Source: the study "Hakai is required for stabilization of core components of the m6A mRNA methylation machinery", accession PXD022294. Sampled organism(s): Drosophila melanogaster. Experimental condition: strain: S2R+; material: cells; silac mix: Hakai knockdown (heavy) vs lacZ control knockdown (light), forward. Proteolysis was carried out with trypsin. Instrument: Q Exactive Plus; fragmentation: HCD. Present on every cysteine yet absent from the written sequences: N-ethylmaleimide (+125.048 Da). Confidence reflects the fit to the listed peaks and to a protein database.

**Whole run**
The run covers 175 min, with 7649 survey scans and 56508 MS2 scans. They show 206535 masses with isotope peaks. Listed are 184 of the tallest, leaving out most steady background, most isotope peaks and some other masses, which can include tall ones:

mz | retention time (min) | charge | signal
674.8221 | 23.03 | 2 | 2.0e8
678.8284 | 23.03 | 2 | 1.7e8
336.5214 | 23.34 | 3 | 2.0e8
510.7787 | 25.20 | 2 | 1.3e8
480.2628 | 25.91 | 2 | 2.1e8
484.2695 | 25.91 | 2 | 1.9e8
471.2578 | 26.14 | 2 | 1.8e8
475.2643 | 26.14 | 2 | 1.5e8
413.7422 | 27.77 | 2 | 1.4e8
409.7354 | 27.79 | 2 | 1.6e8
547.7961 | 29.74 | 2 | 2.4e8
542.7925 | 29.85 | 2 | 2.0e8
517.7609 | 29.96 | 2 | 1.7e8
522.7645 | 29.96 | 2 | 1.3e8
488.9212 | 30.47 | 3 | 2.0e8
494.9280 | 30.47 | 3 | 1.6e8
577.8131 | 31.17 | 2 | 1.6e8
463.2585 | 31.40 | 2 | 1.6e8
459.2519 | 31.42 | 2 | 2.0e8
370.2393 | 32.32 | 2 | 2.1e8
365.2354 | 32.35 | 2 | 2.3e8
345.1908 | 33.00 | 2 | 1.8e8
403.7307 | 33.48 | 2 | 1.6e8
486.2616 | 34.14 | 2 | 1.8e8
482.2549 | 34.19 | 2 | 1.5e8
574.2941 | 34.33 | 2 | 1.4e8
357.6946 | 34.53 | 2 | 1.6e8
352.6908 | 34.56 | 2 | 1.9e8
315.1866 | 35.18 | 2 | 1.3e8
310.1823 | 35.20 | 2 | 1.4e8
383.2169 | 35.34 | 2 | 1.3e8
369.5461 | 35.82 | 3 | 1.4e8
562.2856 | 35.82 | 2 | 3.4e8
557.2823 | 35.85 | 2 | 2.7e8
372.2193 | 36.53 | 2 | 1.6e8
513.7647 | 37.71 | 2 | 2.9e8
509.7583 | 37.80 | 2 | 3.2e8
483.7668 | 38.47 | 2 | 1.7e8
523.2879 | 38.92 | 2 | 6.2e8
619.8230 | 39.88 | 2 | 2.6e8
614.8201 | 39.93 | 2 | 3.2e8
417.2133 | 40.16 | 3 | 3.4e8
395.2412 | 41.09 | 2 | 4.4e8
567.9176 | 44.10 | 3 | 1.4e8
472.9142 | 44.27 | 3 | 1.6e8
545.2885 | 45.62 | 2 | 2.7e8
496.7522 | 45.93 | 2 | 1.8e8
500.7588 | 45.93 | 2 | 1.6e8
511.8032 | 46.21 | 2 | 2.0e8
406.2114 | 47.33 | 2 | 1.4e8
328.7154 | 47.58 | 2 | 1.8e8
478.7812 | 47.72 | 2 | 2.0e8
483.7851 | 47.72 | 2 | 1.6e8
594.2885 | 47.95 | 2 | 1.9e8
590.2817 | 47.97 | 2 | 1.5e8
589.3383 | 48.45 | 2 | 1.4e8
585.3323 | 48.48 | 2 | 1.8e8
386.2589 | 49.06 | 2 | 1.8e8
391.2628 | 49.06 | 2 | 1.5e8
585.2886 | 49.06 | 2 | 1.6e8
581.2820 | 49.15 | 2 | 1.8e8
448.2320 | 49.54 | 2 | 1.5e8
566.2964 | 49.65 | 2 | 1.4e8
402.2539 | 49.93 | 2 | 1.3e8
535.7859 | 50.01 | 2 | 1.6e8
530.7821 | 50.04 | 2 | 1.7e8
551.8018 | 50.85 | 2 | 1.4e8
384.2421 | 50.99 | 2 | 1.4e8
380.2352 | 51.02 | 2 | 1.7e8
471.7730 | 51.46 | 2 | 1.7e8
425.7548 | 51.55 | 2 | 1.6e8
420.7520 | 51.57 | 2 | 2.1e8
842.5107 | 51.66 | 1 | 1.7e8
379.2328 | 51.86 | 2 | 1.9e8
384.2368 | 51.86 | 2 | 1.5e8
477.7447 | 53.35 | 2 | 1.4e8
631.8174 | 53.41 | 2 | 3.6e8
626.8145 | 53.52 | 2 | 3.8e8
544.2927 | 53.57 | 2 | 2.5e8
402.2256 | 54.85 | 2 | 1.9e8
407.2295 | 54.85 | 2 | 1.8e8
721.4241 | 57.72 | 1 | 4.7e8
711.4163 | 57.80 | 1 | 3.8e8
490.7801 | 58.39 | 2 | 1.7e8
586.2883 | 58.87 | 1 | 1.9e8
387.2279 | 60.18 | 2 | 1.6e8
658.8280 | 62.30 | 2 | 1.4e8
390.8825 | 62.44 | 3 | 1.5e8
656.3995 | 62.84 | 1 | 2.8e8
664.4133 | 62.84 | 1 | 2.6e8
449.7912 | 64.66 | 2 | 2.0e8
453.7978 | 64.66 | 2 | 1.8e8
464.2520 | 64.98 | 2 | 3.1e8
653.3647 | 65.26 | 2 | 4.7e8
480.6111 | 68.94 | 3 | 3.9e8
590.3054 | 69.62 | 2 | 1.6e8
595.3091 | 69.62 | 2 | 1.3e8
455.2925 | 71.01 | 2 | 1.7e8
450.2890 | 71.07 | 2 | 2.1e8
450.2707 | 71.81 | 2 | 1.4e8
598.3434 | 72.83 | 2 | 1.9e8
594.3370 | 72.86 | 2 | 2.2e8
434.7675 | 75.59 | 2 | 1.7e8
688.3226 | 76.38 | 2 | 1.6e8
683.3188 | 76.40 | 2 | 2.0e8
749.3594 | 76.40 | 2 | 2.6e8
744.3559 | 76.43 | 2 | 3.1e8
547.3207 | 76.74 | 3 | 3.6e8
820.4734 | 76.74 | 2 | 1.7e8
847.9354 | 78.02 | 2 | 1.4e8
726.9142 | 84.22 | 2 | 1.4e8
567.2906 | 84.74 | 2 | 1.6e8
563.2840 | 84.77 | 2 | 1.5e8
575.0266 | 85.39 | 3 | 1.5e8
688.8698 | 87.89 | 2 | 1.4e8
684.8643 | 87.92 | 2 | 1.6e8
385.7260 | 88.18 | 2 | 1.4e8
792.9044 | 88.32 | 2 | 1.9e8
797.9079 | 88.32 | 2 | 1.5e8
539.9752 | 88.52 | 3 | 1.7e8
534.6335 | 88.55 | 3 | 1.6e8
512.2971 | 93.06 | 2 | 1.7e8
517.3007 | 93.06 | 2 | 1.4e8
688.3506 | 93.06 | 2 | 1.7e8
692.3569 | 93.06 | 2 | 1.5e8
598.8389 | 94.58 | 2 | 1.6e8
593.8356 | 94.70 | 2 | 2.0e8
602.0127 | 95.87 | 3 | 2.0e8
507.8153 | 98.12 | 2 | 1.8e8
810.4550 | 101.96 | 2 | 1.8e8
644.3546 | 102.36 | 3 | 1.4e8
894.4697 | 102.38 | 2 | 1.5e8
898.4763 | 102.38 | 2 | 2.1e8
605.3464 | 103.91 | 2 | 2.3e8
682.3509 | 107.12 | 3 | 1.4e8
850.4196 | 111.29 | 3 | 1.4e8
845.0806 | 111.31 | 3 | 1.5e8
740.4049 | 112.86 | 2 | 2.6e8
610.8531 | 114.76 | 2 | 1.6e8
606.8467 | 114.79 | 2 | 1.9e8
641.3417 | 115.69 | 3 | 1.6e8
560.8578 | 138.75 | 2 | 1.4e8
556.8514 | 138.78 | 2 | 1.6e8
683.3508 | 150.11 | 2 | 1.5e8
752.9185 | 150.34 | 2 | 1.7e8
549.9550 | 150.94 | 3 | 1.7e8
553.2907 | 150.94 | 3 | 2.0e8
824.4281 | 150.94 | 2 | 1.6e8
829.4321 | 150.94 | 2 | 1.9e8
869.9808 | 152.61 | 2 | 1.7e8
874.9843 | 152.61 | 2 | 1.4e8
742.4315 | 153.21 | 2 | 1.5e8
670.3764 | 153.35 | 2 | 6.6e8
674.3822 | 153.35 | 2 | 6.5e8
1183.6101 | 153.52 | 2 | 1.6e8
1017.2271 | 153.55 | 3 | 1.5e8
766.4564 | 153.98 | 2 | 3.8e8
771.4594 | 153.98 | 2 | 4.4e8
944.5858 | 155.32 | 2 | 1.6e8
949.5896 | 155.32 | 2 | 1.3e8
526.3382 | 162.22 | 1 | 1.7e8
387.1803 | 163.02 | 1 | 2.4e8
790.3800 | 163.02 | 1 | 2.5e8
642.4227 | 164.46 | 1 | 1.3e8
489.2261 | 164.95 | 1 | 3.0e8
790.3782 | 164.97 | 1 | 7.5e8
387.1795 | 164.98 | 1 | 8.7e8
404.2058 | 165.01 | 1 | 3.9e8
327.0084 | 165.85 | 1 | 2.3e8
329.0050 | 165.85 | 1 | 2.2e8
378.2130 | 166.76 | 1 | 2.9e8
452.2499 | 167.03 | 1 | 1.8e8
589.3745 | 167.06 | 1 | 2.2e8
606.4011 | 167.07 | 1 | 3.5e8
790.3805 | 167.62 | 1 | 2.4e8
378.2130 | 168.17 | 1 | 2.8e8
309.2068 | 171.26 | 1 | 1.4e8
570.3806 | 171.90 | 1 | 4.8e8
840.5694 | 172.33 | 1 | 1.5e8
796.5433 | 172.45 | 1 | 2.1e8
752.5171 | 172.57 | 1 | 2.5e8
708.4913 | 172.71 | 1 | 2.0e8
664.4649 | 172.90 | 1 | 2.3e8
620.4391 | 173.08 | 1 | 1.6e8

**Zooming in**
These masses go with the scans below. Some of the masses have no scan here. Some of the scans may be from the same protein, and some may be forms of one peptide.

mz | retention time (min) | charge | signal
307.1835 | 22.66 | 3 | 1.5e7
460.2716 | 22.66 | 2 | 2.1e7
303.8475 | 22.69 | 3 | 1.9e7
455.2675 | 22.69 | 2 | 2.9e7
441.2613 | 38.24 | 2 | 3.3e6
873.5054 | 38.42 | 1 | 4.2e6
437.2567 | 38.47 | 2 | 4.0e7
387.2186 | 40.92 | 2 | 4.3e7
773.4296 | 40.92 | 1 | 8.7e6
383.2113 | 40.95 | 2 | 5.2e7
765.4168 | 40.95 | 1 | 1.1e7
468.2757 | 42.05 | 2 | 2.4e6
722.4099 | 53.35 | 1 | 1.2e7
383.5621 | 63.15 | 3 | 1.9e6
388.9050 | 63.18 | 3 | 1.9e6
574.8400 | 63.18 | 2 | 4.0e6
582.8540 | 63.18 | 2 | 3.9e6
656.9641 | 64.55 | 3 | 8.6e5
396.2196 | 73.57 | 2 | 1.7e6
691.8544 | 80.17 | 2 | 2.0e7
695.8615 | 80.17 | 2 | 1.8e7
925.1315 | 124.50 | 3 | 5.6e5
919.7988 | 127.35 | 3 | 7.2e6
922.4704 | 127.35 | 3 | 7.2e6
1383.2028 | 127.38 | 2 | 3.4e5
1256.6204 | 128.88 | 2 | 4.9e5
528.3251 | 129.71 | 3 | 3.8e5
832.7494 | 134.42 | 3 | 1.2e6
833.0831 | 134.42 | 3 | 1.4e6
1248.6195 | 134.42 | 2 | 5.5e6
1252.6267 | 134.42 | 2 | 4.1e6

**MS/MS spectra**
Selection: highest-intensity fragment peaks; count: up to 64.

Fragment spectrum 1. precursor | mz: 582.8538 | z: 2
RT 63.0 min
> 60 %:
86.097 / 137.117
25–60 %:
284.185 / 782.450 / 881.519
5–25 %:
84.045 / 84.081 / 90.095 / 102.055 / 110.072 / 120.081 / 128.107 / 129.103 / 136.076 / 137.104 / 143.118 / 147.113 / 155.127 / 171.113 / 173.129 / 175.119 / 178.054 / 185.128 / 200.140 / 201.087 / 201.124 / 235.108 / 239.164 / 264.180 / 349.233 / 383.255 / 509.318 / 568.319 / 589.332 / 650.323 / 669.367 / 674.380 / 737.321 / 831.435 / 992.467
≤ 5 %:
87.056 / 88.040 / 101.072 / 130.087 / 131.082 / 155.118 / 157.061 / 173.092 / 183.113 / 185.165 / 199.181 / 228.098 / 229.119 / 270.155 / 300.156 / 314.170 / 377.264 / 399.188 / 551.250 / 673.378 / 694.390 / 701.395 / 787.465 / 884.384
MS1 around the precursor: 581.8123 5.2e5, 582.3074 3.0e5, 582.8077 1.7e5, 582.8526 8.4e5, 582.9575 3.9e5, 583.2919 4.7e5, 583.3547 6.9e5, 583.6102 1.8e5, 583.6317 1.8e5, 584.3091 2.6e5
Peak annotations: y1 +K[+8.0142] = 155.127, y2 +D = 270.155, y5 +ANL = 568.319, y6 +T = 669.367, y8 +VL = 881.519, y9++ +K[+8.0142] = 509.318, b2 +FK[+8.0142] = 284.185, b3 +V = 383.255, y1-H2O = 137.117, imm(L/I) = 86.097, imm(N) = 87.056, imm(D) = 88.040, imm(F) = 120.081
Top candidate: FK[+8.0142]VLTANLDK[+8.0142]
Reliability: 0.99
Could also be: nothing close
From: Leukotriene A(4) hydrolase (pepCG10602, Q9VJ39)

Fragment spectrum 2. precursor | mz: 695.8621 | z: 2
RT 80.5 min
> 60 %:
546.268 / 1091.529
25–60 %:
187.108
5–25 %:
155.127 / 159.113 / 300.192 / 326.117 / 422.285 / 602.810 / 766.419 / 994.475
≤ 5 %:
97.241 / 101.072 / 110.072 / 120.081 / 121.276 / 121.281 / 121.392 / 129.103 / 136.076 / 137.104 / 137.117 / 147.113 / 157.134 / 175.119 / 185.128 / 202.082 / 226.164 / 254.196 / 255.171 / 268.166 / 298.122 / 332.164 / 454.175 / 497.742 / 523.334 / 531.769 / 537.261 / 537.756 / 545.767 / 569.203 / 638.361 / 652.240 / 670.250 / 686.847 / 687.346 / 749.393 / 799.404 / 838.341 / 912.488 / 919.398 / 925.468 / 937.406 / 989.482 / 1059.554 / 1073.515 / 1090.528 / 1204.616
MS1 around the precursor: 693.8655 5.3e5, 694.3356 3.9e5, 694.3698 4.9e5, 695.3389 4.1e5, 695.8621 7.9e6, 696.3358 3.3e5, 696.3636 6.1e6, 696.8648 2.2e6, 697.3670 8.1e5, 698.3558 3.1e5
Peak annotations: y1 +K[+8.0142] = 155.127, y2 +V = 254.196, y4 +PA = 422.285, y5 +T = 523.334, y6 +D = 638.361, y7 +Q = 766.419, y8 +C = 994.475, y8++ = 497.742, y9 +P = 1091.529, y9++ = 546.268, y10 +I = 1204.616, y10++ = 602.810, b2 +SV = 187.108, b3 +I = 300.192, y1-H2O = 137.117, y7-NH3 = 749.393, y9-H2O = 1073.515, y9-H2O++ = 537.261, y9-NH3++ = 537.756, a2 = 159.113, parent-NH3++ = 687.346, PAV internal = 268.166, PC-CO internal = 298.122, PC internal = 326.117, PCQ internal = 454.175, PCQD internal = 569.203, PCQDT internal = 670.250, imm(Q) = 101.072
Top candidate: SVIPCQDTPAVK[+8.0142]
Reliability: 0.99
Could also be: nothing close
From: Leukotriene A(4) hydrolase (pepCG10602, Q9VJ39)

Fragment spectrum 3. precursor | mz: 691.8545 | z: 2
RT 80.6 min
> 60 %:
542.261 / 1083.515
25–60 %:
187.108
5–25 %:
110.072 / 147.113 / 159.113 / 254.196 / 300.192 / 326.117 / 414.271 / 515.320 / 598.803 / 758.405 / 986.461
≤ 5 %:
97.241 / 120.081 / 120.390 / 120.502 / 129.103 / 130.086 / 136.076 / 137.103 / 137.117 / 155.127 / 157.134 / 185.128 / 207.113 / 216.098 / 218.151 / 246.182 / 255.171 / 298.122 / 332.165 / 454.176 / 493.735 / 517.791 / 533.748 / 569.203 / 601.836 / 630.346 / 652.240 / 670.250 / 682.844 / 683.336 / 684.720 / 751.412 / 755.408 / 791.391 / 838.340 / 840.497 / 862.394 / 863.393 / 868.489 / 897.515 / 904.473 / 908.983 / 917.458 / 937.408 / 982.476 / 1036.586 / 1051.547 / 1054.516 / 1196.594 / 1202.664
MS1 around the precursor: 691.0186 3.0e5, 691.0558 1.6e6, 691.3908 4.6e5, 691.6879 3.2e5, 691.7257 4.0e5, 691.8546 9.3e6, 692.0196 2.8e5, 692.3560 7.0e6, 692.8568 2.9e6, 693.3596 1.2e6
Relative to scan 2, the neutral mass is about 8.02 Da lighter. Shared peaks include scan 2's b2 and b3. Shifted by that mass: scan 2's y1 to 147.113, y2 to 246.182, y4 to 414.271, y5 to 515.320, y6 to 630.346.
Peak annotations: y1 +K = 147.113, y2 +V = 246.182, y4 +PA = 414.271, y5 +T = 515.320, y6 +D = 630.346, y7 +Q = 758.405, y8 +C = 986.461, y8++ = 493.735, y9 +P = 1083.515, y9++ = 542.261, y10 +I = 1196.594, y10++ = 598.803, b2 +SV = 187.108, b3 +I = 300.192, y1-H2O = 129.103, y1-NH3 = 130.086, y9-NH3++ = 533.748, a2 = 159.113, parent-H2O++ = 682.844, parent-NH3++ = 683.336, PC-CO internal = 298.122, PC internal = 326.117, PCQ internal = 454.176, PCQD internal = 569.203, PCQDT internal = 670.250
Top candidate: SVIPCQDTPAVK
Reliability: 0.99
Could also be: nothing close
From: Leukotriene A(4) hydrolase (pepCG10602, Q9VJ39)
Apparently also in the isolation window: LAM[+15.9949]FLTDSNNIK/2 at m/z 691.85, with b2 = 185.128, b3 = 332.165, y7 = 791.391, y8 = 904.473, y9 = 1051.547

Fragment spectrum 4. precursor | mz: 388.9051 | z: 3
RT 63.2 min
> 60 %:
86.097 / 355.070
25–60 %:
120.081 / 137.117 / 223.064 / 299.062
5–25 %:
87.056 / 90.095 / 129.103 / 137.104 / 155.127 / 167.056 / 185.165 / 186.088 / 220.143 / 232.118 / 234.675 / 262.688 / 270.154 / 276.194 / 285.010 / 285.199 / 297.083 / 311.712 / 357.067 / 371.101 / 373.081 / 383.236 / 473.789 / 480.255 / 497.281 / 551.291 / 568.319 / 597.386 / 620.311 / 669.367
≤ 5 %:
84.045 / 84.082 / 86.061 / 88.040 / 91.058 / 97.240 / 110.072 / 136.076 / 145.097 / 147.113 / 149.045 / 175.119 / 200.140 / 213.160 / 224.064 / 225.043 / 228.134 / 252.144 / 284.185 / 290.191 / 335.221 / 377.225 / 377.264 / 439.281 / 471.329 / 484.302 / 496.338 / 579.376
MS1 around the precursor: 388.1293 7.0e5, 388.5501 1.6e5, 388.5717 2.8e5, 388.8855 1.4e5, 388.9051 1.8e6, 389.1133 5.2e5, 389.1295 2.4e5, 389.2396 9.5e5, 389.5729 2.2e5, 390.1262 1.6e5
The same neutral mass as scan 1, in a different charge state and at about the same time. The peaks in common include scan 1's b2, y1, y2, y5 and y6.
Peak annotations: y1 +K[+8.0142] = 155.127, y2 +D = 270.154, y3 +L = 383.236, y4 +N = 497.281, y5 +A = 568.319, y6 +T = 669.367, b2 +FK[+8.0142] = 284.185, b4 +VL = 496.338, b5 +T = 597.386, y1-H2O = 137.117, y2-H2O = 252.144, y4-NH3 = 480.255, y5-NH3 = 551.291, b5-H2O = 579.376, b5-H2O++ = 290.191, imm(L/I) = 86.097, imm(N) = 87.056, imm(D) = 88.040, imm(F) = 120.081
Top candidate: FK[+8.0142]VLTANLDK[+8.0142]
Reliability: 0.99
Could also be: nothing close
From: Leukotriene A(4) hydrolase (pepCG10602, Q9VJ39)

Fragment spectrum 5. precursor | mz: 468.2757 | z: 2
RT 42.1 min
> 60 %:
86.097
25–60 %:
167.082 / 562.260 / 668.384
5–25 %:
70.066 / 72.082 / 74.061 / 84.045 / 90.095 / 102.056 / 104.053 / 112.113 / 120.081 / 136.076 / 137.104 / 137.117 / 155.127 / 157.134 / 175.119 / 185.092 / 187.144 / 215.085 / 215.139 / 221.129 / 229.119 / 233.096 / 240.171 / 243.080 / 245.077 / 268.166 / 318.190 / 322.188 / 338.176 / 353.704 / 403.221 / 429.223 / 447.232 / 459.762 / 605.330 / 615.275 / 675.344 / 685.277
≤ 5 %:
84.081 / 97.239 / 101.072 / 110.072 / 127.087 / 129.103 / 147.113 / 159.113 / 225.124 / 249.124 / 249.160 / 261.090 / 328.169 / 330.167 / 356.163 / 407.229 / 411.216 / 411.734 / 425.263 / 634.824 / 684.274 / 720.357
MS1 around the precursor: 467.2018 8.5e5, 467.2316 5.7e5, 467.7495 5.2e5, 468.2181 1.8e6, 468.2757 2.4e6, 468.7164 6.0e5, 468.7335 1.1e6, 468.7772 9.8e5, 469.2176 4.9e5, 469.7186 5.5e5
Peak annotations: no assignments
Top candidate: no peptide assigned

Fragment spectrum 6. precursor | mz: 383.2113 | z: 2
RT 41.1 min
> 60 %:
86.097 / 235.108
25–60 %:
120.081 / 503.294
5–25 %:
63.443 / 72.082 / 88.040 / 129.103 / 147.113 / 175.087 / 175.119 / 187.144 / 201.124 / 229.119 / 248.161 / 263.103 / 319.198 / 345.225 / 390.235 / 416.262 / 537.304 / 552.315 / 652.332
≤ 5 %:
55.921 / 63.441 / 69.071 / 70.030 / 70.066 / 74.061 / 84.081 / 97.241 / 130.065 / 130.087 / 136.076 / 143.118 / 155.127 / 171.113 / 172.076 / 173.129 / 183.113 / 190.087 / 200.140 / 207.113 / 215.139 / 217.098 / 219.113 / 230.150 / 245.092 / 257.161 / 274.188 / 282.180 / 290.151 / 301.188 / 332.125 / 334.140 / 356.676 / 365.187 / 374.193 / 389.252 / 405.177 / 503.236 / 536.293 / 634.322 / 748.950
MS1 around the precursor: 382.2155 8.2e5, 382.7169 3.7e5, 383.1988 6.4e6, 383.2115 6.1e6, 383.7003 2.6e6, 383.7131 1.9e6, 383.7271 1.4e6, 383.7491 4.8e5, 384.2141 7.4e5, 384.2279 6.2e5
Peak annotations: y1 +K = 147.113, y2 +T = 248.161, y3 +A = 319.198, y4 +A = 390.235, y5 +F = 537.304, y6 +D = 652.332, b2 +ID = 229.119, y1-H2O = 129.103, y1-NH3 = 130.087, y2-H2O = 230.150, y3-H2O = 301.188, y6-H2O = 634.322, a2 = 201.124, FA internal = 219.113, DF-CO internal = 235.108, DF internal = 263.103, FAA internal = 290.151, DFA internal = 334.140, DFAA internal = 405.177, imm(T) = 74.061, imm(K-NH3) = 84.081, imm(L/I) = 86.097, imm(D) = 88.040, imm(F) = 120.081
Top candidate: IDFAATK
Reliability: 0.99
Could also be: nothing close
From: Leukotriene A(4) hydrolase (pepCG10602, Q9VJ39)

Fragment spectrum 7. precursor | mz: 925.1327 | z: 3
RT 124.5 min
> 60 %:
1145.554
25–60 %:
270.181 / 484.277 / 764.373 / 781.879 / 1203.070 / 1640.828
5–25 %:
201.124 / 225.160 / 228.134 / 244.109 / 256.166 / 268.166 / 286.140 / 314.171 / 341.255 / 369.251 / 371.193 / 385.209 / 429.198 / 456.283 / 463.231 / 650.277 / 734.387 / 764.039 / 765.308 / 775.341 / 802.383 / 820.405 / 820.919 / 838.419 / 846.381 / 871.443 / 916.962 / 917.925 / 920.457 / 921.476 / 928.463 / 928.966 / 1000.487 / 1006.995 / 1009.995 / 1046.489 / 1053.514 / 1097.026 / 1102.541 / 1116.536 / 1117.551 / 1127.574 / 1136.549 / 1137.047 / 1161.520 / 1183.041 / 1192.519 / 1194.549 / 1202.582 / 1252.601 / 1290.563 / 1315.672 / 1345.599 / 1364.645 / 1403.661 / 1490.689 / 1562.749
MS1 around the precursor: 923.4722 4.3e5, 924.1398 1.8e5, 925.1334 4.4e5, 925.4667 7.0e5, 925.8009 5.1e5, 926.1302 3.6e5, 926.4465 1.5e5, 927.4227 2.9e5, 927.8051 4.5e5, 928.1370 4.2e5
Peak annotations: y3 +NW[+15.9949]K = 463.231, y6 +SAL = 734.387, y7 +H = 871.443, y8 +E = 1000.487, y10 +TT = 1202.582, y11 +I = 1315.672, y14 +PDL = 1640.828, y14++ = 820.919, y16++ +SQ = 928.463, y17++ +Y = 1009.995, y18++ +S = 1053.514, y19++ +S = 1097.026, y20++ +P = 1145.554, y21++ +D = 1203.070, y22++ +V = 1252.601, b3 +LGV = 270.181, b4 +V = 369.251, b5 +D = 484.277, y20-H2O++ = 1136.549, y20-NH3++ = 1137.047, y21-NH3++ = 1194.549, a4 = 341.255, a5 = 456.283, LN internal = 228.134, GVV internal = 256.166, VVD internal = 314.171, GVVD internal = 371.193, PSSYSQ internal = 650.277, y16++ isotope = 928.966
Top candidate: LGVVDPSSYSQPDLITTEHSALNW[+15.9949]K
Reliability: 0.75
Could also be: anything else (prob. 0.25)
From: Leukotriene A(4) hydrolase (pepCG10602, Q9VJ39), if the peptide is right

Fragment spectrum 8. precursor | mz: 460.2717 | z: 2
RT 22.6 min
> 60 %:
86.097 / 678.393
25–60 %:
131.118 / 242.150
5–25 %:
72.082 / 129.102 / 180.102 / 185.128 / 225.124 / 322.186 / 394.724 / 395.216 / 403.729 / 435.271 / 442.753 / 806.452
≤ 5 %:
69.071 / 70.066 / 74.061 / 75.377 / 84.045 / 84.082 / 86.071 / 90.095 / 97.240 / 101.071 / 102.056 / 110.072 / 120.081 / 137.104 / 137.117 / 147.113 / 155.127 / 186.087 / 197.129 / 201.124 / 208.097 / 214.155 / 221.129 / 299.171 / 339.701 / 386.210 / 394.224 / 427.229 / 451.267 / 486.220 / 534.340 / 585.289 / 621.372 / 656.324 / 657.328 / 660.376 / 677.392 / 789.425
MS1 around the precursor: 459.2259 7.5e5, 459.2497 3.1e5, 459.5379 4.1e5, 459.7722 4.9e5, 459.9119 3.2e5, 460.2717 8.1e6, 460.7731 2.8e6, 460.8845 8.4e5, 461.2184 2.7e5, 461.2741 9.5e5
Peak annotations: y1 +R[+10.0083] = 185.128, y2 +H = 322.186, y3 +L = 435.271, y4 +V = 534.340, y5 +S = 621.372, y6 +G = 678.393, y6++ = 339.701, y7 +Q = 806.452, y7++ = 403.729, b2 +IQ = 242.150, b3 +G = 299.171, y6-H2O = 660.376, y7-NH3 = 789.425, y7-H2O++ = 394.724, y7-NH3++ = 395.216, b2-NH3 = 225.124, a2 = 214.155, parent-H2O++ = 451.267, QG internal = 186.087, imm(V) = 72.082, imm(Q-NH3) = 84.045, imm(L/I) = 86.097, imm(Q) = 101.071, imm(H) = 110.072
Top candidate: IQGSVLHR[+10.0083]
Reliability: 0.99
Could also be: nothing close
From: Leukotriene A(4) hydrolase (pepCG10602, Q9VJ39)

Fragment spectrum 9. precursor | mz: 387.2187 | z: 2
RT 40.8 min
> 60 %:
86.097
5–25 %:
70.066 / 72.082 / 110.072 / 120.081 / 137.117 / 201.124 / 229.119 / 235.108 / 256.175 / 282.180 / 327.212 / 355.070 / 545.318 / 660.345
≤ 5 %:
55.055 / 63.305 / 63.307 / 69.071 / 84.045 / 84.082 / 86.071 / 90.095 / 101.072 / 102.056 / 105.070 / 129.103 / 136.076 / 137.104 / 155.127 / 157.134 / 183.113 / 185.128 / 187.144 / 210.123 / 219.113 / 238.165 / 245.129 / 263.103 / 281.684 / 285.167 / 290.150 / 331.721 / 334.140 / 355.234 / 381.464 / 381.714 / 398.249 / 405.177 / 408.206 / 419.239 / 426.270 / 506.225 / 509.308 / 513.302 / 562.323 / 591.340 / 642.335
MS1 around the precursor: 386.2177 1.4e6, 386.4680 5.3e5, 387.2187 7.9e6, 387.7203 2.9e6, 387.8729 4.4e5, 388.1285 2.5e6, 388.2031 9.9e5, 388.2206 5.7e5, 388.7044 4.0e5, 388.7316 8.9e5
Against scan 6, this peptide measures about 8.01 Da heavier. Shared peaks include scan 6's b2. Shifted by that mass: that scan's y1 to 155.127, y2 to 256.175, y3 to 327.212, y4 to 398.249, y5 to 545.318.
Peak annotations: y1 +K[+8.0142] = 155.127, y2 +T = 256.175, y3 +A = 327.212, y4 +A = 398.249, y5 +F = 545.318, y6 +D = 660.345, b2 +ID = 229.119, y1-H2O = 137.117, y2-H2O = 238.165, y6-H2O = 642.335, a2 = 201.124, FA internal = 219.113, DF-CO internal = 235.108, DF internal = 263.103, FAA internal = 290.150, DFA internal = 334.140, DFAA internal = 405.177, imm(L/I) = 86.097, imm(F) = 120.081
Top candidate: IDFAATK[+8.0142]
Reliability: 0.99
Could also be: nothing close
From: Leukotriene A(4) hydrolase (pepCG10602, Q9VJ39)

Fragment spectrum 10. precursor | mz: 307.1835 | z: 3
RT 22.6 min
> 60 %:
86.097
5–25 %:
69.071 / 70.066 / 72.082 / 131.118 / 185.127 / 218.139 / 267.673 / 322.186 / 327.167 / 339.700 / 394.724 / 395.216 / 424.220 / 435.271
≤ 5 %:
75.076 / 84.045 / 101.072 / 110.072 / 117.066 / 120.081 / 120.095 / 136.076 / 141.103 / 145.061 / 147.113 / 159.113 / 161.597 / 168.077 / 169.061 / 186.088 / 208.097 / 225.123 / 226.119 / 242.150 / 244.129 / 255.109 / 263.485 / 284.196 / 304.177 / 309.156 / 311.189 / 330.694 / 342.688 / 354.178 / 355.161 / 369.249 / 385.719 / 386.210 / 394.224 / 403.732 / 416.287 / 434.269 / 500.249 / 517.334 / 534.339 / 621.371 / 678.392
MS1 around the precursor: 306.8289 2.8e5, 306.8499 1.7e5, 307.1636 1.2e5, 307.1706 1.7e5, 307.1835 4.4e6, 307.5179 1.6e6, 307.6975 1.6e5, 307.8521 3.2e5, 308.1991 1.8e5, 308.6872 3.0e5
Same neutral mass as scan 8, in a different charge state and at about the same time. Shared peaks include scan 8's y1, y2, y3, y4, y5, y6, y6++ and y7++.
Peak annotations: y1 +R[+10.0083] = 185.127, y2 +H = 322.186, y2++ = 161.597, y3 +L = 435.271, y3++ = 218.139, y4 +V = 534.339, y4++ = 267.673, y5 +S = 621.371, y5++ = 311.189, y6 +G = 678.392, y6++ = 339.700, y7++ +Q = 403.732, b2 +IQ = 242.150, y2-H2O = 304.177, y6-H2O++ = 330.694, y7-H2O++ = 394.724, y7-NH3++ = 395.216, b2-NH3 = 225.123, GS-CO internal = 117.066, GS internal = 145.061, QG internal = 186.088, GSV-H2O internal = 226.119, GSV internal = 244.129, imm(V) = 72.082, imm(Q-NH3) = 84.045, imm(L/I) = 86.097, imm(Q) = 101.072, imm(H) = 110.072
Top candidate: IQGSVLHR[+10.0083]
Reliability: 0.99
Could also be: nothing close
From: Leukotriene A(4) hydrolase (pepCG10602, Q9VJ39)

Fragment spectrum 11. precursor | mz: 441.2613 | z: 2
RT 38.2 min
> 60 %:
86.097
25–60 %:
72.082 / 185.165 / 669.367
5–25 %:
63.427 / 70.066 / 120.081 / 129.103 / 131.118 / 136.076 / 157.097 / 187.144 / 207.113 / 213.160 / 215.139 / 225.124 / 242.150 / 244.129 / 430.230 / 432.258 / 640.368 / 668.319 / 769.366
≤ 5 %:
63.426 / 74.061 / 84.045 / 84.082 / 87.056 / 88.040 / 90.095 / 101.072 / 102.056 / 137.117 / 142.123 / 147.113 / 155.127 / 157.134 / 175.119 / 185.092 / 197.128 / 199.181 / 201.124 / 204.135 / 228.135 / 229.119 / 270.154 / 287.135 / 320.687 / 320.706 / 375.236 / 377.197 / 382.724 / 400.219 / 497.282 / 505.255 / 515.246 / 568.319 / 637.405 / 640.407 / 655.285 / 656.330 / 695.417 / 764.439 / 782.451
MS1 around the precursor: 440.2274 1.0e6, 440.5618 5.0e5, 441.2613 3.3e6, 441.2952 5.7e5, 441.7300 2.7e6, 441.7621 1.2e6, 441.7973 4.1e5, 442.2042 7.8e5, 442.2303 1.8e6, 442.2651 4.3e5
Relative to scan 1, the neutral mass is about 283.18 Da lighter. Shared peaks include scan 1's y1, y2, y5 and y6.
Peak annotations: y1 +K[+8.0142] = 155.127, y2 +D = 270.154, y4 +NL = 497.282, y5 +A = 568.319, y6 +T = 669.367, y7 +L = 782.451, b2 +VL = 213.160, y1-H2O = 137.117, y7-H2O = 764.439, y7-H2O++ = 382.724, a2 = 185.165, parent-H2O++ = 432.258, LT-CO internal = 187.144, LT-H2O internal = 197.128, LD-CO internal = 201.124, LT internal = 215.139, NL internal = 228.135, LD internal = 229.119, TAN internal = 287.135, LTAN internal = 400.219, imm(V) = 72.082, imm(T) = 74.061, imm(L/I) = 86.097, imm(N) = 87.056, imm(D) = 88.040
Top candidate: VLTANLDK[+8.0142]
Reliability: 0.90
Could also be: nothing close
From: Leukotriene A(4) hydrolase (pepCG10602, Q9VJ39)

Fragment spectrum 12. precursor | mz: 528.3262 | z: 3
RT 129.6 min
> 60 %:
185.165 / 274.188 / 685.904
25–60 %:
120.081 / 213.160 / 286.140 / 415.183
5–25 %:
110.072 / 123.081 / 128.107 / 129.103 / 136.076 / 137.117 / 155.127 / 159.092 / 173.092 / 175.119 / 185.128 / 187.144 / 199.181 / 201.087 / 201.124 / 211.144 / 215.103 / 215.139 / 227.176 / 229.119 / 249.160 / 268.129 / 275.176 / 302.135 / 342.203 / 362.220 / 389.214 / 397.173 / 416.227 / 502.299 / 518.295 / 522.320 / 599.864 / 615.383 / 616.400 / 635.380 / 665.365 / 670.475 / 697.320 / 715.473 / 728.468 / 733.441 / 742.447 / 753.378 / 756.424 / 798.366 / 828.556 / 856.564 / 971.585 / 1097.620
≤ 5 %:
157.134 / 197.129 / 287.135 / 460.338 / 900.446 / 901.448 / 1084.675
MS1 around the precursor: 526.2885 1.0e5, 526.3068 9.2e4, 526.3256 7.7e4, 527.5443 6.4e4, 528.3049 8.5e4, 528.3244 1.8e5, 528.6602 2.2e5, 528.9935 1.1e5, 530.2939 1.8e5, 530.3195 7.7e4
Relative to scan 11, the neutral mass is about 701.45 Da heavier. The peaks in common include that scan's b2. Moved by the same mass: scan 11's y1 to 856.564 (y7 here), y2 to 971.585 (y8 here).
Peak annotations: y1 +R = 175.119, y2 +V = 274.188, y3 +D = 389.214, y4 +L = 502.299, y5 +L = 615.383, y6 +I = 728.468, y7 +K = 856.564, y8 +D = 971.585, y9 +L = 1084.675, y10++ +N = 599.864, y11++ +A = 635.380, y12++ +T = 685.904, y13++ +L = 742.447, b2 +VL = 213.160, y13-H2O++ = 733.441, a2 = 185.165, parent-H2O+++ = 522.320, TA internal = 173.092, LT-CO internal = 187.144, LT-H2O internal = 197.129, IL-CO internal = 199.181, LD-CO internal = 201.124, DV internal = 215.103, LT internal = 215.139, IL internal = 227.176, LD internal = 229.119, TAN internal = 287.135, LLD internal = 342.203
Top candidate: VLTANLDKILLDVR
Reliability: 0.99
Could also be: nothing close
From: Leukotriene A(4) hydrolase (pepCG10602, Q9VJ39)

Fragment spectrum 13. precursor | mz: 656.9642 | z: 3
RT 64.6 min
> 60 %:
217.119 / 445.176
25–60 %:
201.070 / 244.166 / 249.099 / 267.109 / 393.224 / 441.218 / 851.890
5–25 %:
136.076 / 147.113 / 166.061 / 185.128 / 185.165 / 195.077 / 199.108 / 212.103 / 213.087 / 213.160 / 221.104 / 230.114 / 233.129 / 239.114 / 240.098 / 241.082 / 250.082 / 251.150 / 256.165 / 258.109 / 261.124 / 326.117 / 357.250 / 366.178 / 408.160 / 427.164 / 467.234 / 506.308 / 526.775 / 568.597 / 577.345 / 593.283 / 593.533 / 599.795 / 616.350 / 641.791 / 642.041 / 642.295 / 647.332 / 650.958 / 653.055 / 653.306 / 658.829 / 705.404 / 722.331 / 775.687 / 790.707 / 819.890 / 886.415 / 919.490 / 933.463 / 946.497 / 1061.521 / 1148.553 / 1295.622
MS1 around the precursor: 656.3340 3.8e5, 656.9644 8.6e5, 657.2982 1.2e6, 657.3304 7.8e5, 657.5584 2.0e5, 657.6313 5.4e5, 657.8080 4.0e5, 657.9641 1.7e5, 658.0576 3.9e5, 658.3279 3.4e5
Peak annotations: y1 +R[+10.0083] = 185.128, y2 +A = 256.165, y3 +H = 393.224, y4 +I = 506.308, y5 +A = 577.345, y6 +Q = 705.404, y7 +C = 933.463, y7++ = 467.234, y8 +Q = 1061.521, y9 +S = 1148.553, y10 +F = 1295.622, y13++ +PYM[+15.9949] = 851.890, b2 +EH = 267.109, y13-CH4SO++ = 819.890, b2-H2O = 249.099, a2 = 239.114, parent-H2O+++ = 650.958, PYM[+15.9949] internal = 408.160, imm(Y) = 136.076
Top candidate: EHPYM[+15.9949]FSQCQAIHAR[+10.0083]
Reliability: 0.99
Could also be: nothing close
From: Leukotriene A(4) hydrolase (pepCG10602, Q9VJ39)

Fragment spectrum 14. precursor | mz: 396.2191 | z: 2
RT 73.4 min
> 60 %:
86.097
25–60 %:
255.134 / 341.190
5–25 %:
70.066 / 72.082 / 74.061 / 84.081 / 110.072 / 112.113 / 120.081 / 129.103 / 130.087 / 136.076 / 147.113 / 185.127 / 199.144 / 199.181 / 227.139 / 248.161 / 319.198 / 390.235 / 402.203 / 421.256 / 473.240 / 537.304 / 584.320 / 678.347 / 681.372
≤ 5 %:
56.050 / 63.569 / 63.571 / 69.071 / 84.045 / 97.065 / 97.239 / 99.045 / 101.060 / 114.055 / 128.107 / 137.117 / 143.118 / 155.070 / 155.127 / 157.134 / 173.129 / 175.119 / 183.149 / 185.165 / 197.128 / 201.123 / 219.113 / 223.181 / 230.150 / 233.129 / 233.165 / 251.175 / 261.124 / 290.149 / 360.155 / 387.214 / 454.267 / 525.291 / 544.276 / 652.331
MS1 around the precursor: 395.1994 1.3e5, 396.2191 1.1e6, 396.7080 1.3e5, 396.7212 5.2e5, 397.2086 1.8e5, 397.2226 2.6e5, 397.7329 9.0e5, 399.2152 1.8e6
Against scan 6, the neutral mass is about 26.02 Da heavier. Recurring here: scan 6's y1, y2, y3, y4, y5 and y6. Shifted by that mass: scan 6's b2 to 255.134.
Peak annotations: y1 +K = 147.113, y2 +T = 248.161, y3 +A = 319.198, y4 +A = 390.235, y5 +F = 537.304, y6 +D = 652.331, b2 +[+26.0157]-ID = 255.134, b3 +F = 402.203, b4 +A = 473.240, b5 +A = 544.276, y1-H2O = 129.103, y1-NH3 = 130.087, y2-H2O = 230.150, a1 = 112.113, a2 = 227.139, parent-H2O++ = 387.214, FA internal = 219.113, FAA internal = 290.149, imm(T) = 74.061, imm(K-NH3) = 84.081, imm(L/I) = 86.097, imm(F) = 120.081
Top candidate: [+26.0157]-IDFAATK
Reliability: 0.85
Could also be: anything else (prob. 0.15)
From: Leukotriene A(4) hydrolase (pepCG10602, Q9VJ39)

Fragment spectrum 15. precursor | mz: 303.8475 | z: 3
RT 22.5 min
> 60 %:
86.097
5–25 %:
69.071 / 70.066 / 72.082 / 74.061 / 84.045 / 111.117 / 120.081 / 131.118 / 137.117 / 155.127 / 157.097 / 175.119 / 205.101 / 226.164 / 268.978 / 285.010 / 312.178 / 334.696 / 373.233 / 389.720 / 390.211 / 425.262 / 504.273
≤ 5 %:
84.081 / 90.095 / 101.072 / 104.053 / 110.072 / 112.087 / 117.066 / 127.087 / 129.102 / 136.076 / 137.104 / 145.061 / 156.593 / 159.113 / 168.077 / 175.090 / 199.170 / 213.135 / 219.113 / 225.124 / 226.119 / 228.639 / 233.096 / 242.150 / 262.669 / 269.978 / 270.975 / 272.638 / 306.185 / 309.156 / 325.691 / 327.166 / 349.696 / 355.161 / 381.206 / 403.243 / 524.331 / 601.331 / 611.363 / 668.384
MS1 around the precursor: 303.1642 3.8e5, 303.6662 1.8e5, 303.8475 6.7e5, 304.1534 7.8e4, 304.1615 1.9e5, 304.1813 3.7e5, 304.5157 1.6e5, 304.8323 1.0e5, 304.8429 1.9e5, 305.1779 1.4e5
Against scan 10, this peptide measures about 10.01 Da lighter. Recurring here: scan 10's b2. Moved by the same mass, divided by the ion's charge: that scan's y1 to 175.119, y2 to 312.178, y2++ to 156.593, y3 to 425.262, y3++ to 213.135.
Peak annotations: y1 +R = 175.119, y2 +H = 312.178, y2++ = 156.593, y3 +L = 425.262, y3++ = 213.135, y4 +V = 524.331, y4++ = 262.669, y5 +S = 611.363, y5++ = 306.185, y6 +G = 668.384, y6++ = 334.696, b2 +IQ = 242.150, y6-H2O++ = 325.691, y7-H2O++ = 389.720, y7-NH3++ = 390.211, b2-NH3 = 225.124, GS-CO internal = 117.066, GS internal = 145.061, imm(V) = 72.082, imm(Q-NH3) = 84.045, imm(L/I) = 86.097, imm(Q) = 101.072, imm(H) = 110.072, imm(R-NH3) = 112.087
Top candidate: IQGSVLHR
Reliability: 0.99
Could also be: nothing close
From: Leukotriene A(4) hydrolase (pepCG10602, Q9VJ39)

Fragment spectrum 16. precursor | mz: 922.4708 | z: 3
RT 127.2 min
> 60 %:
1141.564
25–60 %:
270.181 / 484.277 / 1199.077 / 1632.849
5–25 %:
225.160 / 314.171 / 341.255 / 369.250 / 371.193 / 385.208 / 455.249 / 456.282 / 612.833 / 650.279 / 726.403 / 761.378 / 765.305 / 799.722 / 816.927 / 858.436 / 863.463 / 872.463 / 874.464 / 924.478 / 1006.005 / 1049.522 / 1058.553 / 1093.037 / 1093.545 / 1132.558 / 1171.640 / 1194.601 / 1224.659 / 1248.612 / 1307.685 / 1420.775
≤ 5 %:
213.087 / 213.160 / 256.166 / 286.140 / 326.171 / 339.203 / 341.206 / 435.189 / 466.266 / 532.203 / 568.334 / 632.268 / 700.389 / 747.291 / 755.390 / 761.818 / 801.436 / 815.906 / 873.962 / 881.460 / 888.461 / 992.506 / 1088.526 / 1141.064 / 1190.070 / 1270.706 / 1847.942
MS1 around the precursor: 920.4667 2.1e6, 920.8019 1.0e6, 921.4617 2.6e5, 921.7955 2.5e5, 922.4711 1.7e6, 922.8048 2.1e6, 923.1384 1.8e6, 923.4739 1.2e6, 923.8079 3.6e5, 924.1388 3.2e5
Peak annotations: y2 +WK[+8.0142] = 341.206, y3 +N = 455.249, y4 +L = 568.334, y6 +SA = 726.403, y7 +H = 863.463, y8 +E = 992.506, y9 +T = 1093.545, y10 +T = 1194.601, y11 +I = 1307.685, y12 +L = 1420.775, y14 +PD = 1632.849, y14++ = 816.927, y16 +SQ = 1847.942, y16++ = 924.478, y17++ +Y = 1006.005, y18++ +S = 1049.522, y19++ +S = 1093.037, y20++ +P = 1141.564, y21++ +D = 1199.077, y22++ +V = 1248.612, b3 +LGV = 270.181, b4 +V = 369.250, b5 +D = 484.277, b8 +PSS = 755.390, y20-H2O++ = 1132.558, y21-H2O++ = 1190.070, b5-H2O = 466.266, a4 = 341.255, a5 = 456.282, DP internal = 213.087, GVV internal = 256.166, VVD internal = 314.171, PDL internal = 326.171, GVVD internal = 371.193, PSSY internal = 435.189, PSSYSQ internal = 650.279
Top candidate: LGVVDPSSYSQPDLITTEHSALNWK[+8.0142]
Reliability: 0.99
Could also be: nothing close
From: Leukotriene A(4) hydrolase (pepCG10602, Q9VJ39)

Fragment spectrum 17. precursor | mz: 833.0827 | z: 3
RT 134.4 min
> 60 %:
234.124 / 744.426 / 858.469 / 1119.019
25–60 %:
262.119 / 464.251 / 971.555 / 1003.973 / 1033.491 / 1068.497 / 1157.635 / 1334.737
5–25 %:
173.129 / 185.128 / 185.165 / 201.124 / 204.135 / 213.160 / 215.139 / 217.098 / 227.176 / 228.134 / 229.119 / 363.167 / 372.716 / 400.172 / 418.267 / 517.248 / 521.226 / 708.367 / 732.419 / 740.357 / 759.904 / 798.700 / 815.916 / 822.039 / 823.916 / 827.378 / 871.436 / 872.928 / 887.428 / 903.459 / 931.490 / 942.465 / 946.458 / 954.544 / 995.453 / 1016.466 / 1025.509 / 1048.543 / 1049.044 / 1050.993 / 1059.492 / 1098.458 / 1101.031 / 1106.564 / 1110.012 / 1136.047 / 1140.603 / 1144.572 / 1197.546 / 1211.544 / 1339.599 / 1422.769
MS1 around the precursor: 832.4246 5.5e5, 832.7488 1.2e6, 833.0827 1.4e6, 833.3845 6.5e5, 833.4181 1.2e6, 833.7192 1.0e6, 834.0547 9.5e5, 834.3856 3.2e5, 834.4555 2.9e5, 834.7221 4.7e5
Peak annotations: y2 +GK = 204.135, y4 +TL = 418.267, y7 +PTQ = 744.426, y7++ = 372.716, y8 +N = 858.469, y9 +L = 971.555, y10 +W = 1157.635, b2 +ID = 229.119, b4 +YE = 521.226, b11 = 1098.458, b12 +L = 1211.544, b13 +Q = 1339.599, y10-NH3 = 1140.603, a2 = 201.124
Top candidate: IDYETSSSASGLQWLNPTQTLGK at M+1
Reliability: 0.90
Could also be: nothing close
From: Leukotriene A(4) hydrolase (pepCG10602, Q9VJ39)

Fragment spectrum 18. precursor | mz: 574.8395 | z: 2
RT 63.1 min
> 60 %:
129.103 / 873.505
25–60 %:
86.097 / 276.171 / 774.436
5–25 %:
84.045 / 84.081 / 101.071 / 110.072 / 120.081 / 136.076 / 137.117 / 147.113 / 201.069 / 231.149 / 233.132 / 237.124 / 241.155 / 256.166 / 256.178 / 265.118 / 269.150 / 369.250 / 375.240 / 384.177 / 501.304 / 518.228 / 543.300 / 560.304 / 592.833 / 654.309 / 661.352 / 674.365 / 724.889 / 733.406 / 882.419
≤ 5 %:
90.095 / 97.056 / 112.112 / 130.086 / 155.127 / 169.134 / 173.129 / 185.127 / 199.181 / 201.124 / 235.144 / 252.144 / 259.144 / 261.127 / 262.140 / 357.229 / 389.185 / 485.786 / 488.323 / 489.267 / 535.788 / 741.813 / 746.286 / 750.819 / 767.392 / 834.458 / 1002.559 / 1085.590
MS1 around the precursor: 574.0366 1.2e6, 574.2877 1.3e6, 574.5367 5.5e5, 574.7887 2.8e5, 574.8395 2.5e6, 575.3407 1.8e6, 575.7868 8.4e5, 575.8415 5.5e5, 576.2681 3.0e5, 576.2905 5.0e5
Peak annotations: y1 +K = 147.113, y2 +D = 262.140, y4 +NL = 489.267, y5 +A = 560.304, y6 +T = 661.352, y8 +VL = 873.505, y9++ +K = 501.304, b2 +FK = 276.171, b3 +V = 375.240, b4 +L = 488.323, b9 = 1002.559, y1-H2O = 129.103, y1-NH3 = 130.086, b2-NH3 = 259.144, b3-H2O = 357.229, imm(K-NH3) = 84.081, imm(L/I) = 86.097, imm(F) = 120.081
Top candidate: FKVLTANLDK
Reliability: 0.99
Could also be: nothing close
From: Leukotriene A(4) hydrolase (pepCG10602, Q9VJ39)

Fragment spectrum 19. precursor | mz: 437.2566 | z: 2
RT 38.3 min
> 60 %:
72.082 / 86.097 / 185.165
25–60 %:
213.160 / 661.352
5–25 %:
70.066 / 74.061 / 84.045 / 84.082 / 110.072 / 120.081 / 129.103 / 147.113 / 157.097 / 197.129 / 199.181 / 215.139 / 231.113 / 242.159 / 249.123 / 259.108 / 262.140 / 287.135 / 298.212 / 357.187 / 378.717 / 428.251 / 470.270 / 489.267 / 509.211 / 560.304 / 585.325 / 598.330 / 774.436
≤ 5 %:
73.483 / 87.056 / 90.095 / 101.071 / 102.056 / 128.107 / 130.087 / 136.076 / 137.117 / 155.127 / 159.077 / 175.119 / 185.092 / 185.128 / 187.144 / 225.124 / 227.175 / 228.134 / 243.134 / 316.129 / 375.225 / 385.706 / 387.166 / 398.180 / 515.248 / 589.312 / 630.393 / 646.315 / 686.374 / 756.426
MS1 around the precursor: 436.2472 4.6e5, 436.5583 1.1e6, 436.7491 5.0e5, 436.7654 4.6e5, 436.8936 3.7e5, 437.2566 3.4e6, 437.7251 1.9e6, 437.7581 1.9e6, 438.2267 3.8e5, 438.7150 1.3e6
Compared with scan 11, the neutral mass is about 8.01 Da lighter. Recurring here: scan 11's b2. Shifted by that mass: scan 11's y1 to 147.113, y2 to 262.140, y4 to 489.267, y5 to 560.304, y6 to 661.352.
Peak annotations: y1 +K = 147.113, y2 +D = 262.140, y3 +L = 375.225, y4 +N = 489.267, y5 +A = 560.304, y6 +T = 661.352, y7 +L = 774.436, b2 +VL = 213.160, y1-H2O = 129.103, y1-NH3 = 130.087, y7-H2O = 756.426, y7-H2O++ = 378.717, a2 = 185.165, parent-H2O++ = 428.251, LT-CO internal = 187.144, LT-H2O internal = 197.129, LT internal = 215.139, NL internal = 228.134, TAN internal = 287.135, imm(V) = 72.082, imm(T) = 74.061, imm(K-NH3) = 84.082, imm(L/I) = 86.097, imm(N) = 87.056
Top candidate: VLTANLDK
Reliability: 0.99
Could also be: nothing close
From: Leukotriene A(4) hydrolase (pepCG10602, Q9VJ39)

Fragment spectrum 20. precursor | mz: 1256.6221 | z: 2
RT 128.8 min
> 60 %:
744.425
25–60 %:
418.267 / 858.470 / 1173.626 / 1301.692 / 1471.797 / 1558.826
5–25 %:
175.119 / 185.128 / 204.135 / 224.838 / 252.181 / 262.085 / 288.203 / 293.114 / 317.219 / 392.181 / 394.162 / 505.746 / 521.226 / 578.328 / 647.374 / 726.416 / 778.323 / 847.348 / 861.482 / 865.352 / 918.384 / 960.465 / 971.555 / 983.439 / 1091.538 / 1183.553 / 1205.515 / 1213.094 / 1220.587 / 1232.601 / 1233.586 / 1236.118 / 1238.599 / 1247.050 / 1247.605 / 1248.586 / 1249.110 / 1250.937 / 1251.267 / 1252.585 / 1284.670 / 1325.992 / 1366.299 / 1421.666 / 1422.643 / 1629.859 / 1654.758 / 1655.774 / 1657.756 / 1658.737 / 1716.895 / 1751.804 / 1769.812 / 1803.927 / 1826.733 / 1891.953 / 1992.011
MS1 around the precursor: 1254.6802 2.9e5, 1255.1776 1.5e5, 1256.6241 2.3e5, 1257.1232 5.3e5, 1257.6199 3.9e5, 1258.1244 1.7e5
Peak annotations: y2 +GK = 204.135, y3 +L = 317.219, y4 +T = 418.267, y6 +TQ = 647.374, y7 +P = 744.425, y8 +N = 858.470, y9 +L = 971.555, y10 +W[+15.9949] = 1173.626, y11 +Q = 1301.692, y13 +GL = 1471.797, y14 +S = 1558.826, y15 +A = 1629.859, y16 +S = 1716.895, y17 +S = 1803.927, y19 +TS = 1992.011, b3 +IDY = 392.181, b4 +E = 521.226, b15 = 1654.758, y7-H2O = 726.416, y11-NH3 = 1284.670, b7-H2O = 778.323, b8-H2O = 865.352, parent-H2O++ = 1247.605, YE internal = 293.114, YET internal = 394.162, b15 isotope = 1655.774
Top candidate: IDYETSSSASGLQW[+15.9949]LNPTQTLGK
Reliability: 0.90
Could also be: nothing close
From: Leukotriene A(4) hydrolase (pepCG10602, Q9VJ39)

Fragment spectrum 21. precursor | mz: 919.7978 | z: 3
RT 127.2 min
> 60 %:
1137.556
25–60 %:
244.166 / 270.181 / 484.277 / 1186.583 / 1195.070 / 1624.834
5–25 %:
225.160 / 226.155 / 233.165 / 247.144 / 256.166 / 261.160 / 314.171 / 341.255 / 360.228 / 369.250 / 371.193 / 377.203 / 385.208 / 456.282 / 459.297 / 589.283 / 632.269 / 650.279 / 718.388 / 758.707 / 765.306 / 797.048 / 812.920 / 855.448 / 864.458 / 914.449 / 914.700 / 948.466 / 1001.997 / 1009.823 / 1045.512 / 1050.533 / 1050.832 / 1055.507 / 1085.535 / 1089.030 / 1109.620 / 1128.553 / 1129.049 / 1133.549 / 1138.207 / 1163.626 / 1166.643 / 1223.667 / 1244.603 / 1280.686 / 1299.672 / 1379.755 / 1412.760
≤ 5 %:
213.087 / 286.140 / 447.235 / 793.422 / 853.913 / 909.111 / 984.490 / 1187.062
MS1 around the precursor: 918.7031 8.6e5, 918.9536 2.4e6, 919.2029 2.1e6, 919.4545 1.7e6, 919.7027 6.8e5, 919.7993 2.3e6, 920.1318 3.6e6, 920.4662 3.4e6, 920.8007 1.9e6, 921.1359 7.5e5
Against scan 16, the neutral mass is about 8.02 Da lighter. Shared peaks include that scan's b3, b4 and b5. Shifted by that mass: that scan's y3 to 447.235, y6 to 718.388, y7 to 855.448, y8 to 984.490, y9 to 1085.535.
Peak annotations: y3 +NWK = 447.235, y6 +SAL = 718.388, y7 +H = 855.448, y8 +E = 984.490, y9 +T = 1085.535, y10 +T = 1186.583, y11 +I = 1299.672, y12 +L = 1412.760, y14 +PD = 1624.834, y14++ = 812.920, y17++ +YSQ = 1001.997, y18++ +S = 1045.512, y19++ +S = 1089.030, y20++ +P = 1137.556, y21++ +D = 1195.070, y22++ +V = 1244.603, b3 +LGV = 270.181, b4 +V = 369.250, b5 +D = 484.277, b11 = 1133.549, y20-H2O++ = 1128.553, y20-NH3++ = 1129.049, b20-NH3++ = 1055.507, a4 = 341.255, a5 = 456.282, DP internal = 213.087, GVV internal = 256.166, VVD internal = 314.171, GVVD internal = 371.193, PSSYSQ internal = 650.279
Top candidate: LGVVDPSSYSQPDLITTEHSALNWK
Reliability: 0.99
Could also be: nothing close
From: Leukotriene A(4) hydrolase (pepCG10602, Q9VJ39)

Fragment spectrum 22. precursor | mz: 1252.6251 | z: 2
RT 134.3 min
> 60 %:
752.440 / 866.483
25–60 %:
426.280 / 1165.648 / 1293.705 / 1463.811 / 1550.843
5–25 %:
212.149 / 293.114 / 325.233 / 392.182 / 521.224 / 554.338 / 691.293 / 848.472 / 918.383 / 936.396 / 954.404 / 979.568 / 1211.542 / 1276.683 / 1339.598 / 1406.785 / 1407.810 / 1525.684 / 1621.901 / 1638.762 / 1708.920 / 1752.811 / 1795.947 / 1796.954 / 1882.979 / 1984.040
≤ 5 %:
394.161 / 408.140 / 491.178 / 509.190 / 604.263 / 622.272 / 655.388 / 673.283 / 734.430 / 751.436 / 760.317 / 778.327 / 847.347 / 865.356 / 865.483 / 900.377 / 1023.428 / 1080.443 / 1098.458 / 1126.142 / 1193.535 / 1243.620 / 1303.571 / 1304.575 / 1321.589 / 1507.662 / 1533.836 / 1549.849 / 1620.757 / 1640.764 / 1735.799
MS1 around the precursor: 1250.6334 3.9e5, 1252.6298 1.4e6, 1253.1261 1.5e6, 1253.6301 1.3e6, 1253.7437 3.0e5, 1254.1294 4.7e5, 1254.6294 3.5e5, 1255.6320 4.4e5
Compared with scan 20, this peptide measures about 7.99 Da lighter. Shared peaks include scan 20's b3 and b4. Moved by the same mass: that scan's y10 to 1165.648, y11 to 1293.705, y13 to 1463.811, y14 to 1550.843, y16 to 1708.920.
Peak annotations: y2 +GK[+8.0142] = 212.149, y3 +L = 325.233, y4 +T = 426.280, y5 +Q = 554.338, y6 +T = 655.388, y7 +P = 752.440, y8 +N = 866.483, y9 +L = 979.568, y10 +W = 1165.648, y11 +Q = 1293.705, y12 +L = 1406.785, y13 +G = 1463.811, y14 +S = 1550.843, y16 +SA = 1708.920, y17 +S = 1795.947, y18 +S = 1882.979, y19 +T = 1984.040, b3 +IDY = 392.182, b4 +E = 521.224, b5 +T = 622.272, b9 = 954.404, b11 +SG = 1098.458, b12 +L = 1211.542, b13 +Q = 1339.598, b14 +W = 1525.684, b15 +L = 1638.762, b16 +N = 1752.811, y7-H2O = 734.430, y8-H2O = 848.472, y11-NH3 = 1276.683, b5-H2O = 604.263, b6-H2O = 691.293, b7-H2O = 778.327, b8-H2O = 865.356, b9-H2O = 936.396, b10-H2O = 1023.428, b11-H2O = 1080.443, b12-H2O = 1193.535, b13-H2O = 1321.589, b14-H2O = 1507.662, b15-H2O = 1620.757, parent-H2O++ = 1243.620, YE internal = 293.114, YET internal = 394.161, DYE internal = 408.140, DYET internal = 509.190, y17 isotope = 1796.954
Top candidate: IDYETSSSASGLQWLNPTQTLGK[+8.0142]
Reliability: 0.99
Could also be: nothing close
From: Leukotriene A(4) hydrolase (pepCG10602, Q9VJ39)

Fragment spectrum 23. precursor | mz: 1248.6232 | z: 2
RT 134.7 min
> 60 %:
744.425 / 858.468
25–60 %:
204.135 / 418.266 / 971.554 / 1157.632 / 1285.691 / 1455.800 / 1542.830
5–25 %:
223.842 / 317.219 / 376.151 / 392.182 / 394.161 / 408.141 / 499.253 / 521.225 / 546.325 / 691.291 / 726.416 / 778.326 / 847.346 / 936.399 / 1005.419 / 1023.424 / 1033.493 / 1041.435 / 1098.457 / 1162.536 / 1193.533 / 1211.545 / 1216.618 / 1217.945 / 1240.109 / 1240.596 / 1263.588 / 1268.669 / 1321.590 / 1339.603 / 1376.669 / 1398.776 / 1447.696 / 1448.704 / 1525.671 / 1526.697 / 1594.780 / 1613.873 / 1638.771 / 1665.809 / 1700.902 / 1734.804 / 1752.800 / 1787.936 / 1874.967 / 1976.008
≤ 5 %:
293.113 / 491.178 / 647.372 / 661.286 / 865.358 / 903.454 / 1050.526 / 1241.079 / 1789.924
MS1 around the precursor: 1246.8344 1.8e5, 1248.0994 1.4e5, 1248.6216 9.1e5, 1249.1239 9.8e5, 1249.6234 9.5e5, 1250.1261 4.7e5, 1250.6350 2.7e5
Relative to scan 22, the neutral mass is about 8.00 Da lighter. Recurring here: scan 22's b3, b4, b11, b12, b13, b14, b15 and b16. Moved by the same mass: scan 22's y4 to 418.266, y5 to 546.325, y6 to 647.372, y7 to 744.425, y8 to 858.468.
Peak annotations: y2 +GK = 204.135, y3 +L = 317.219, y4 +T = 418.266, y5 +Q = 546.325, y6 +T = 647.372, y7 +P = 744.425, y8 +N = 858.468, y9 +L = 971.554, y10 +W = 1157.632, y11 +Q = 1285.691, y12 +L = 1398.776, y13 +G = 1455.800, y14 +S = 1542.830, y15 +A = 1613.873, y16 +S = 1700.902, y17 +S = 1787.936, y18 +S = 1874.967, y19 +T = 1976.008, b3 +IDY = 392.182, b4 +E = 521.225, b10 = 1041.435, b11 +G = 1098.457, b12 +L = 1211.545, b13 +Q = 1339.603, b14 +W = 1525.671, b15 +L = 1638.771, b16 +N = 1752.800, y7-H2O = 726.416, y11-NH3 = 1268.669, b6-H2O = 691.291, b7-H2O = 778.326, b8-H2O = 865.358, b9-H2O = 936.399, b10-H2O = 1023.424, b12-H2O = 1193.533, b13-H2O = 1321.590, b16-H2O = 1734.804, parent-NH3++ = 1240.109, YE internal = 293.113, YET-H2O internal = 376.151, YET internal = 394.161, DYE internal = 408.141
Top candidate: IDYETSSSASGLQWLNPTQTLGK
Reliability: 0.99
Could also be: nothing close
From: Leukotriene A(4) hydrolase (pepCG10602, Q9VJ39)

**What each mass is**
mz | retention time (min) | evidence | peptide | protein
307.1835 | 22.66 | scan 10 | IQGSVLHR[+10.0083] | Leukotriene A(4) hydrolase (Q9VJ39)
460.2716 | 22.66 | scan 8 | IQGSVLHR[+10.0083] | Leukotriene A(4) hydrolase (Q9VJ39)
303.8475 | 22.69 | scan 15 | IQGSVLHR | Leukotriene A(4) hydrolase (Q9VJ39)
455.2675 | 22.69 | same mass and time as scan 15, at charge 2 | IQGSVLHR | Leukotriene A(4) hydrolase (Q9VJ39)
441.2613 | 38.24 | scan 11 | VLTANLDK[+8.0142] | Leukotriene A(4) hydrolase (Q9VJ39)
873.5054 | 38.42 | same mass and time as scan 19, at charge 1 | VLTANLDK | Leukotriene A(4) hydrolase (Q9VJ39)
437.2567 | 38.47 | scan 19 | VLTANLDK | Leukotriene A(4) hydrolase (Q9VJ39)
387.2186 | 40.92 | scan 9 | IDFAATK[+8.0142] | Leukotriene A(4) hydrolase (Q9VJ39)
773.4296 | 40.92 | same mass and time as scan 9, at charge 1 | IDFAATK[+8.0142] | Leukotriene A(4) hydrolase (Q9VJ39)
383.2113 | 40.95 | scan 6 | IDFAATK | Leukotriene A(4) hydrolase (Q9VJ39)
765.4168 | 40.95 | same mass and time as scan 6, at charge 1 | IDFAATK | Leukotriene A(4) hydrolase (Q9VJ39)
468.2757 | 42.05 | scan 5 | unassigned | -
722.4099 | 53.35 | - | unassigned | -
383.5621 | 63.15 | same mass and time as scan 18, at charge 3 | FKVLTANLDK | Leukotriene A(4) hydrolase (Q9VJ39)
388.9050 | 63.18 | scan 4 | FK[+8.0142]VLTANLDK[+8.0142] | Leukotriene A(4) hydrolase (Q9VJ39)
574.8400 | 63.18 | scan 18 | FKVLTANLDK | Leukotriene A(4) hydrolase (Q9VJ39)
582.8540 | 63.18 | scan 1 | FK[+8.0142]VLTANLDK[+8.0142] | Leukotriene A(4) hydrolase (Q9VJ39)
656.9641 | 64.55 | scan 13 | EHPYM[+15.9949]FSQCQAIHAR[+10.0083] | Leukotriene A(4) hydrolase (Q9VJ39)
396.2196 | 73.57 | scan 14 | [+26.0157]-IDFAATK | Leukotriene A(4) hydrolase (Q9VJ39)
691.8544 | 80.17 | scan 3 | SVIPCQDTPAVK | Leukotriene A(4) hydrolase (Q9VJ39)
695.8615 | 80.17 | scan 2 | SVIPCQDTPAVK[+8.0142] | Leukotriene A(4) hydrolase (Q9VJ39)
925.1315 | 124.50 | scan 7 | LGVVDPSSYSQPDLITTEHSALNW[+15.9949]K (uncertain) | Leukotriene A(4) hydrolase (Q9VJ39), if the peptide is right
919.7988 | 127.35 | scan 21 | LGVVDPSSYSQPDLITTEHSALNWK | Leukotriene A(4) hydrolase (Q9VJ39)
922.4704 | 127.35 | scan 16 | LGVVDPSSYSQPDLITTEHSALNWK[+8.0142] | Leukotriene A(4) hydrolase (Q9VJ39)
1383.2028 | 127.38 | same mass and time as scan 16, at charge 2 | LGVVDPSSYSQPDLITTEHSALNWK[+8.0142] | Leukotriene A(4) hydrolase (Q9VJ39)
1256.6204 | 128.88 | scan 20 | IDYETSSSASGLQW[+15.9949]LNPTQTLGK | Leukotriene A(4) hydrolase (Q9VJ39)
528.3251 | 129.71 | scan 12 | VLTANLDKILLDVR | Leukotriene A(4) hydrolase (Q9VJ39)
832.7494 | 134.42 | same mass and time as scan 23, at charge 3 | IDYETSSSASGLQWLNPTQTLGK | Leukotriene A(4) hydrolase (Q9VJ39)
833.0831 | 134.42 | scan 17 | IDYETSSSASGLQWLNPTQTLGK at M+1 | Leukotriene A(4) hydrolase (Q9VJ39)
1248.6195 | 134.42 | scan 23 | IDYETSSSASGLQWLNPTQTLGK | Leukotriene A(4) hydrolase (Q9VJ39)
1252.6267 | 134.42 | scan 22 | IDYETSSSASGLQWLNPTQTLGK[+8.0142] | Leukotriene A(4) hydrolase (Q9VJ39)

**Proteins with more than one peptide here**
- Scans 1, 2, 3, 4, 6, 8, 9, 10, 11, 12, 13, 14, 15, 16, 17, 18, 19, 20, 21, 22 and 23: 9 peptides of Leukotriene A(4) hydrolase (pepCG10602, Q9VJ39). These scans cover residues 75-130 and 180-229 of its 684 residues. Scan 7 may belong here too.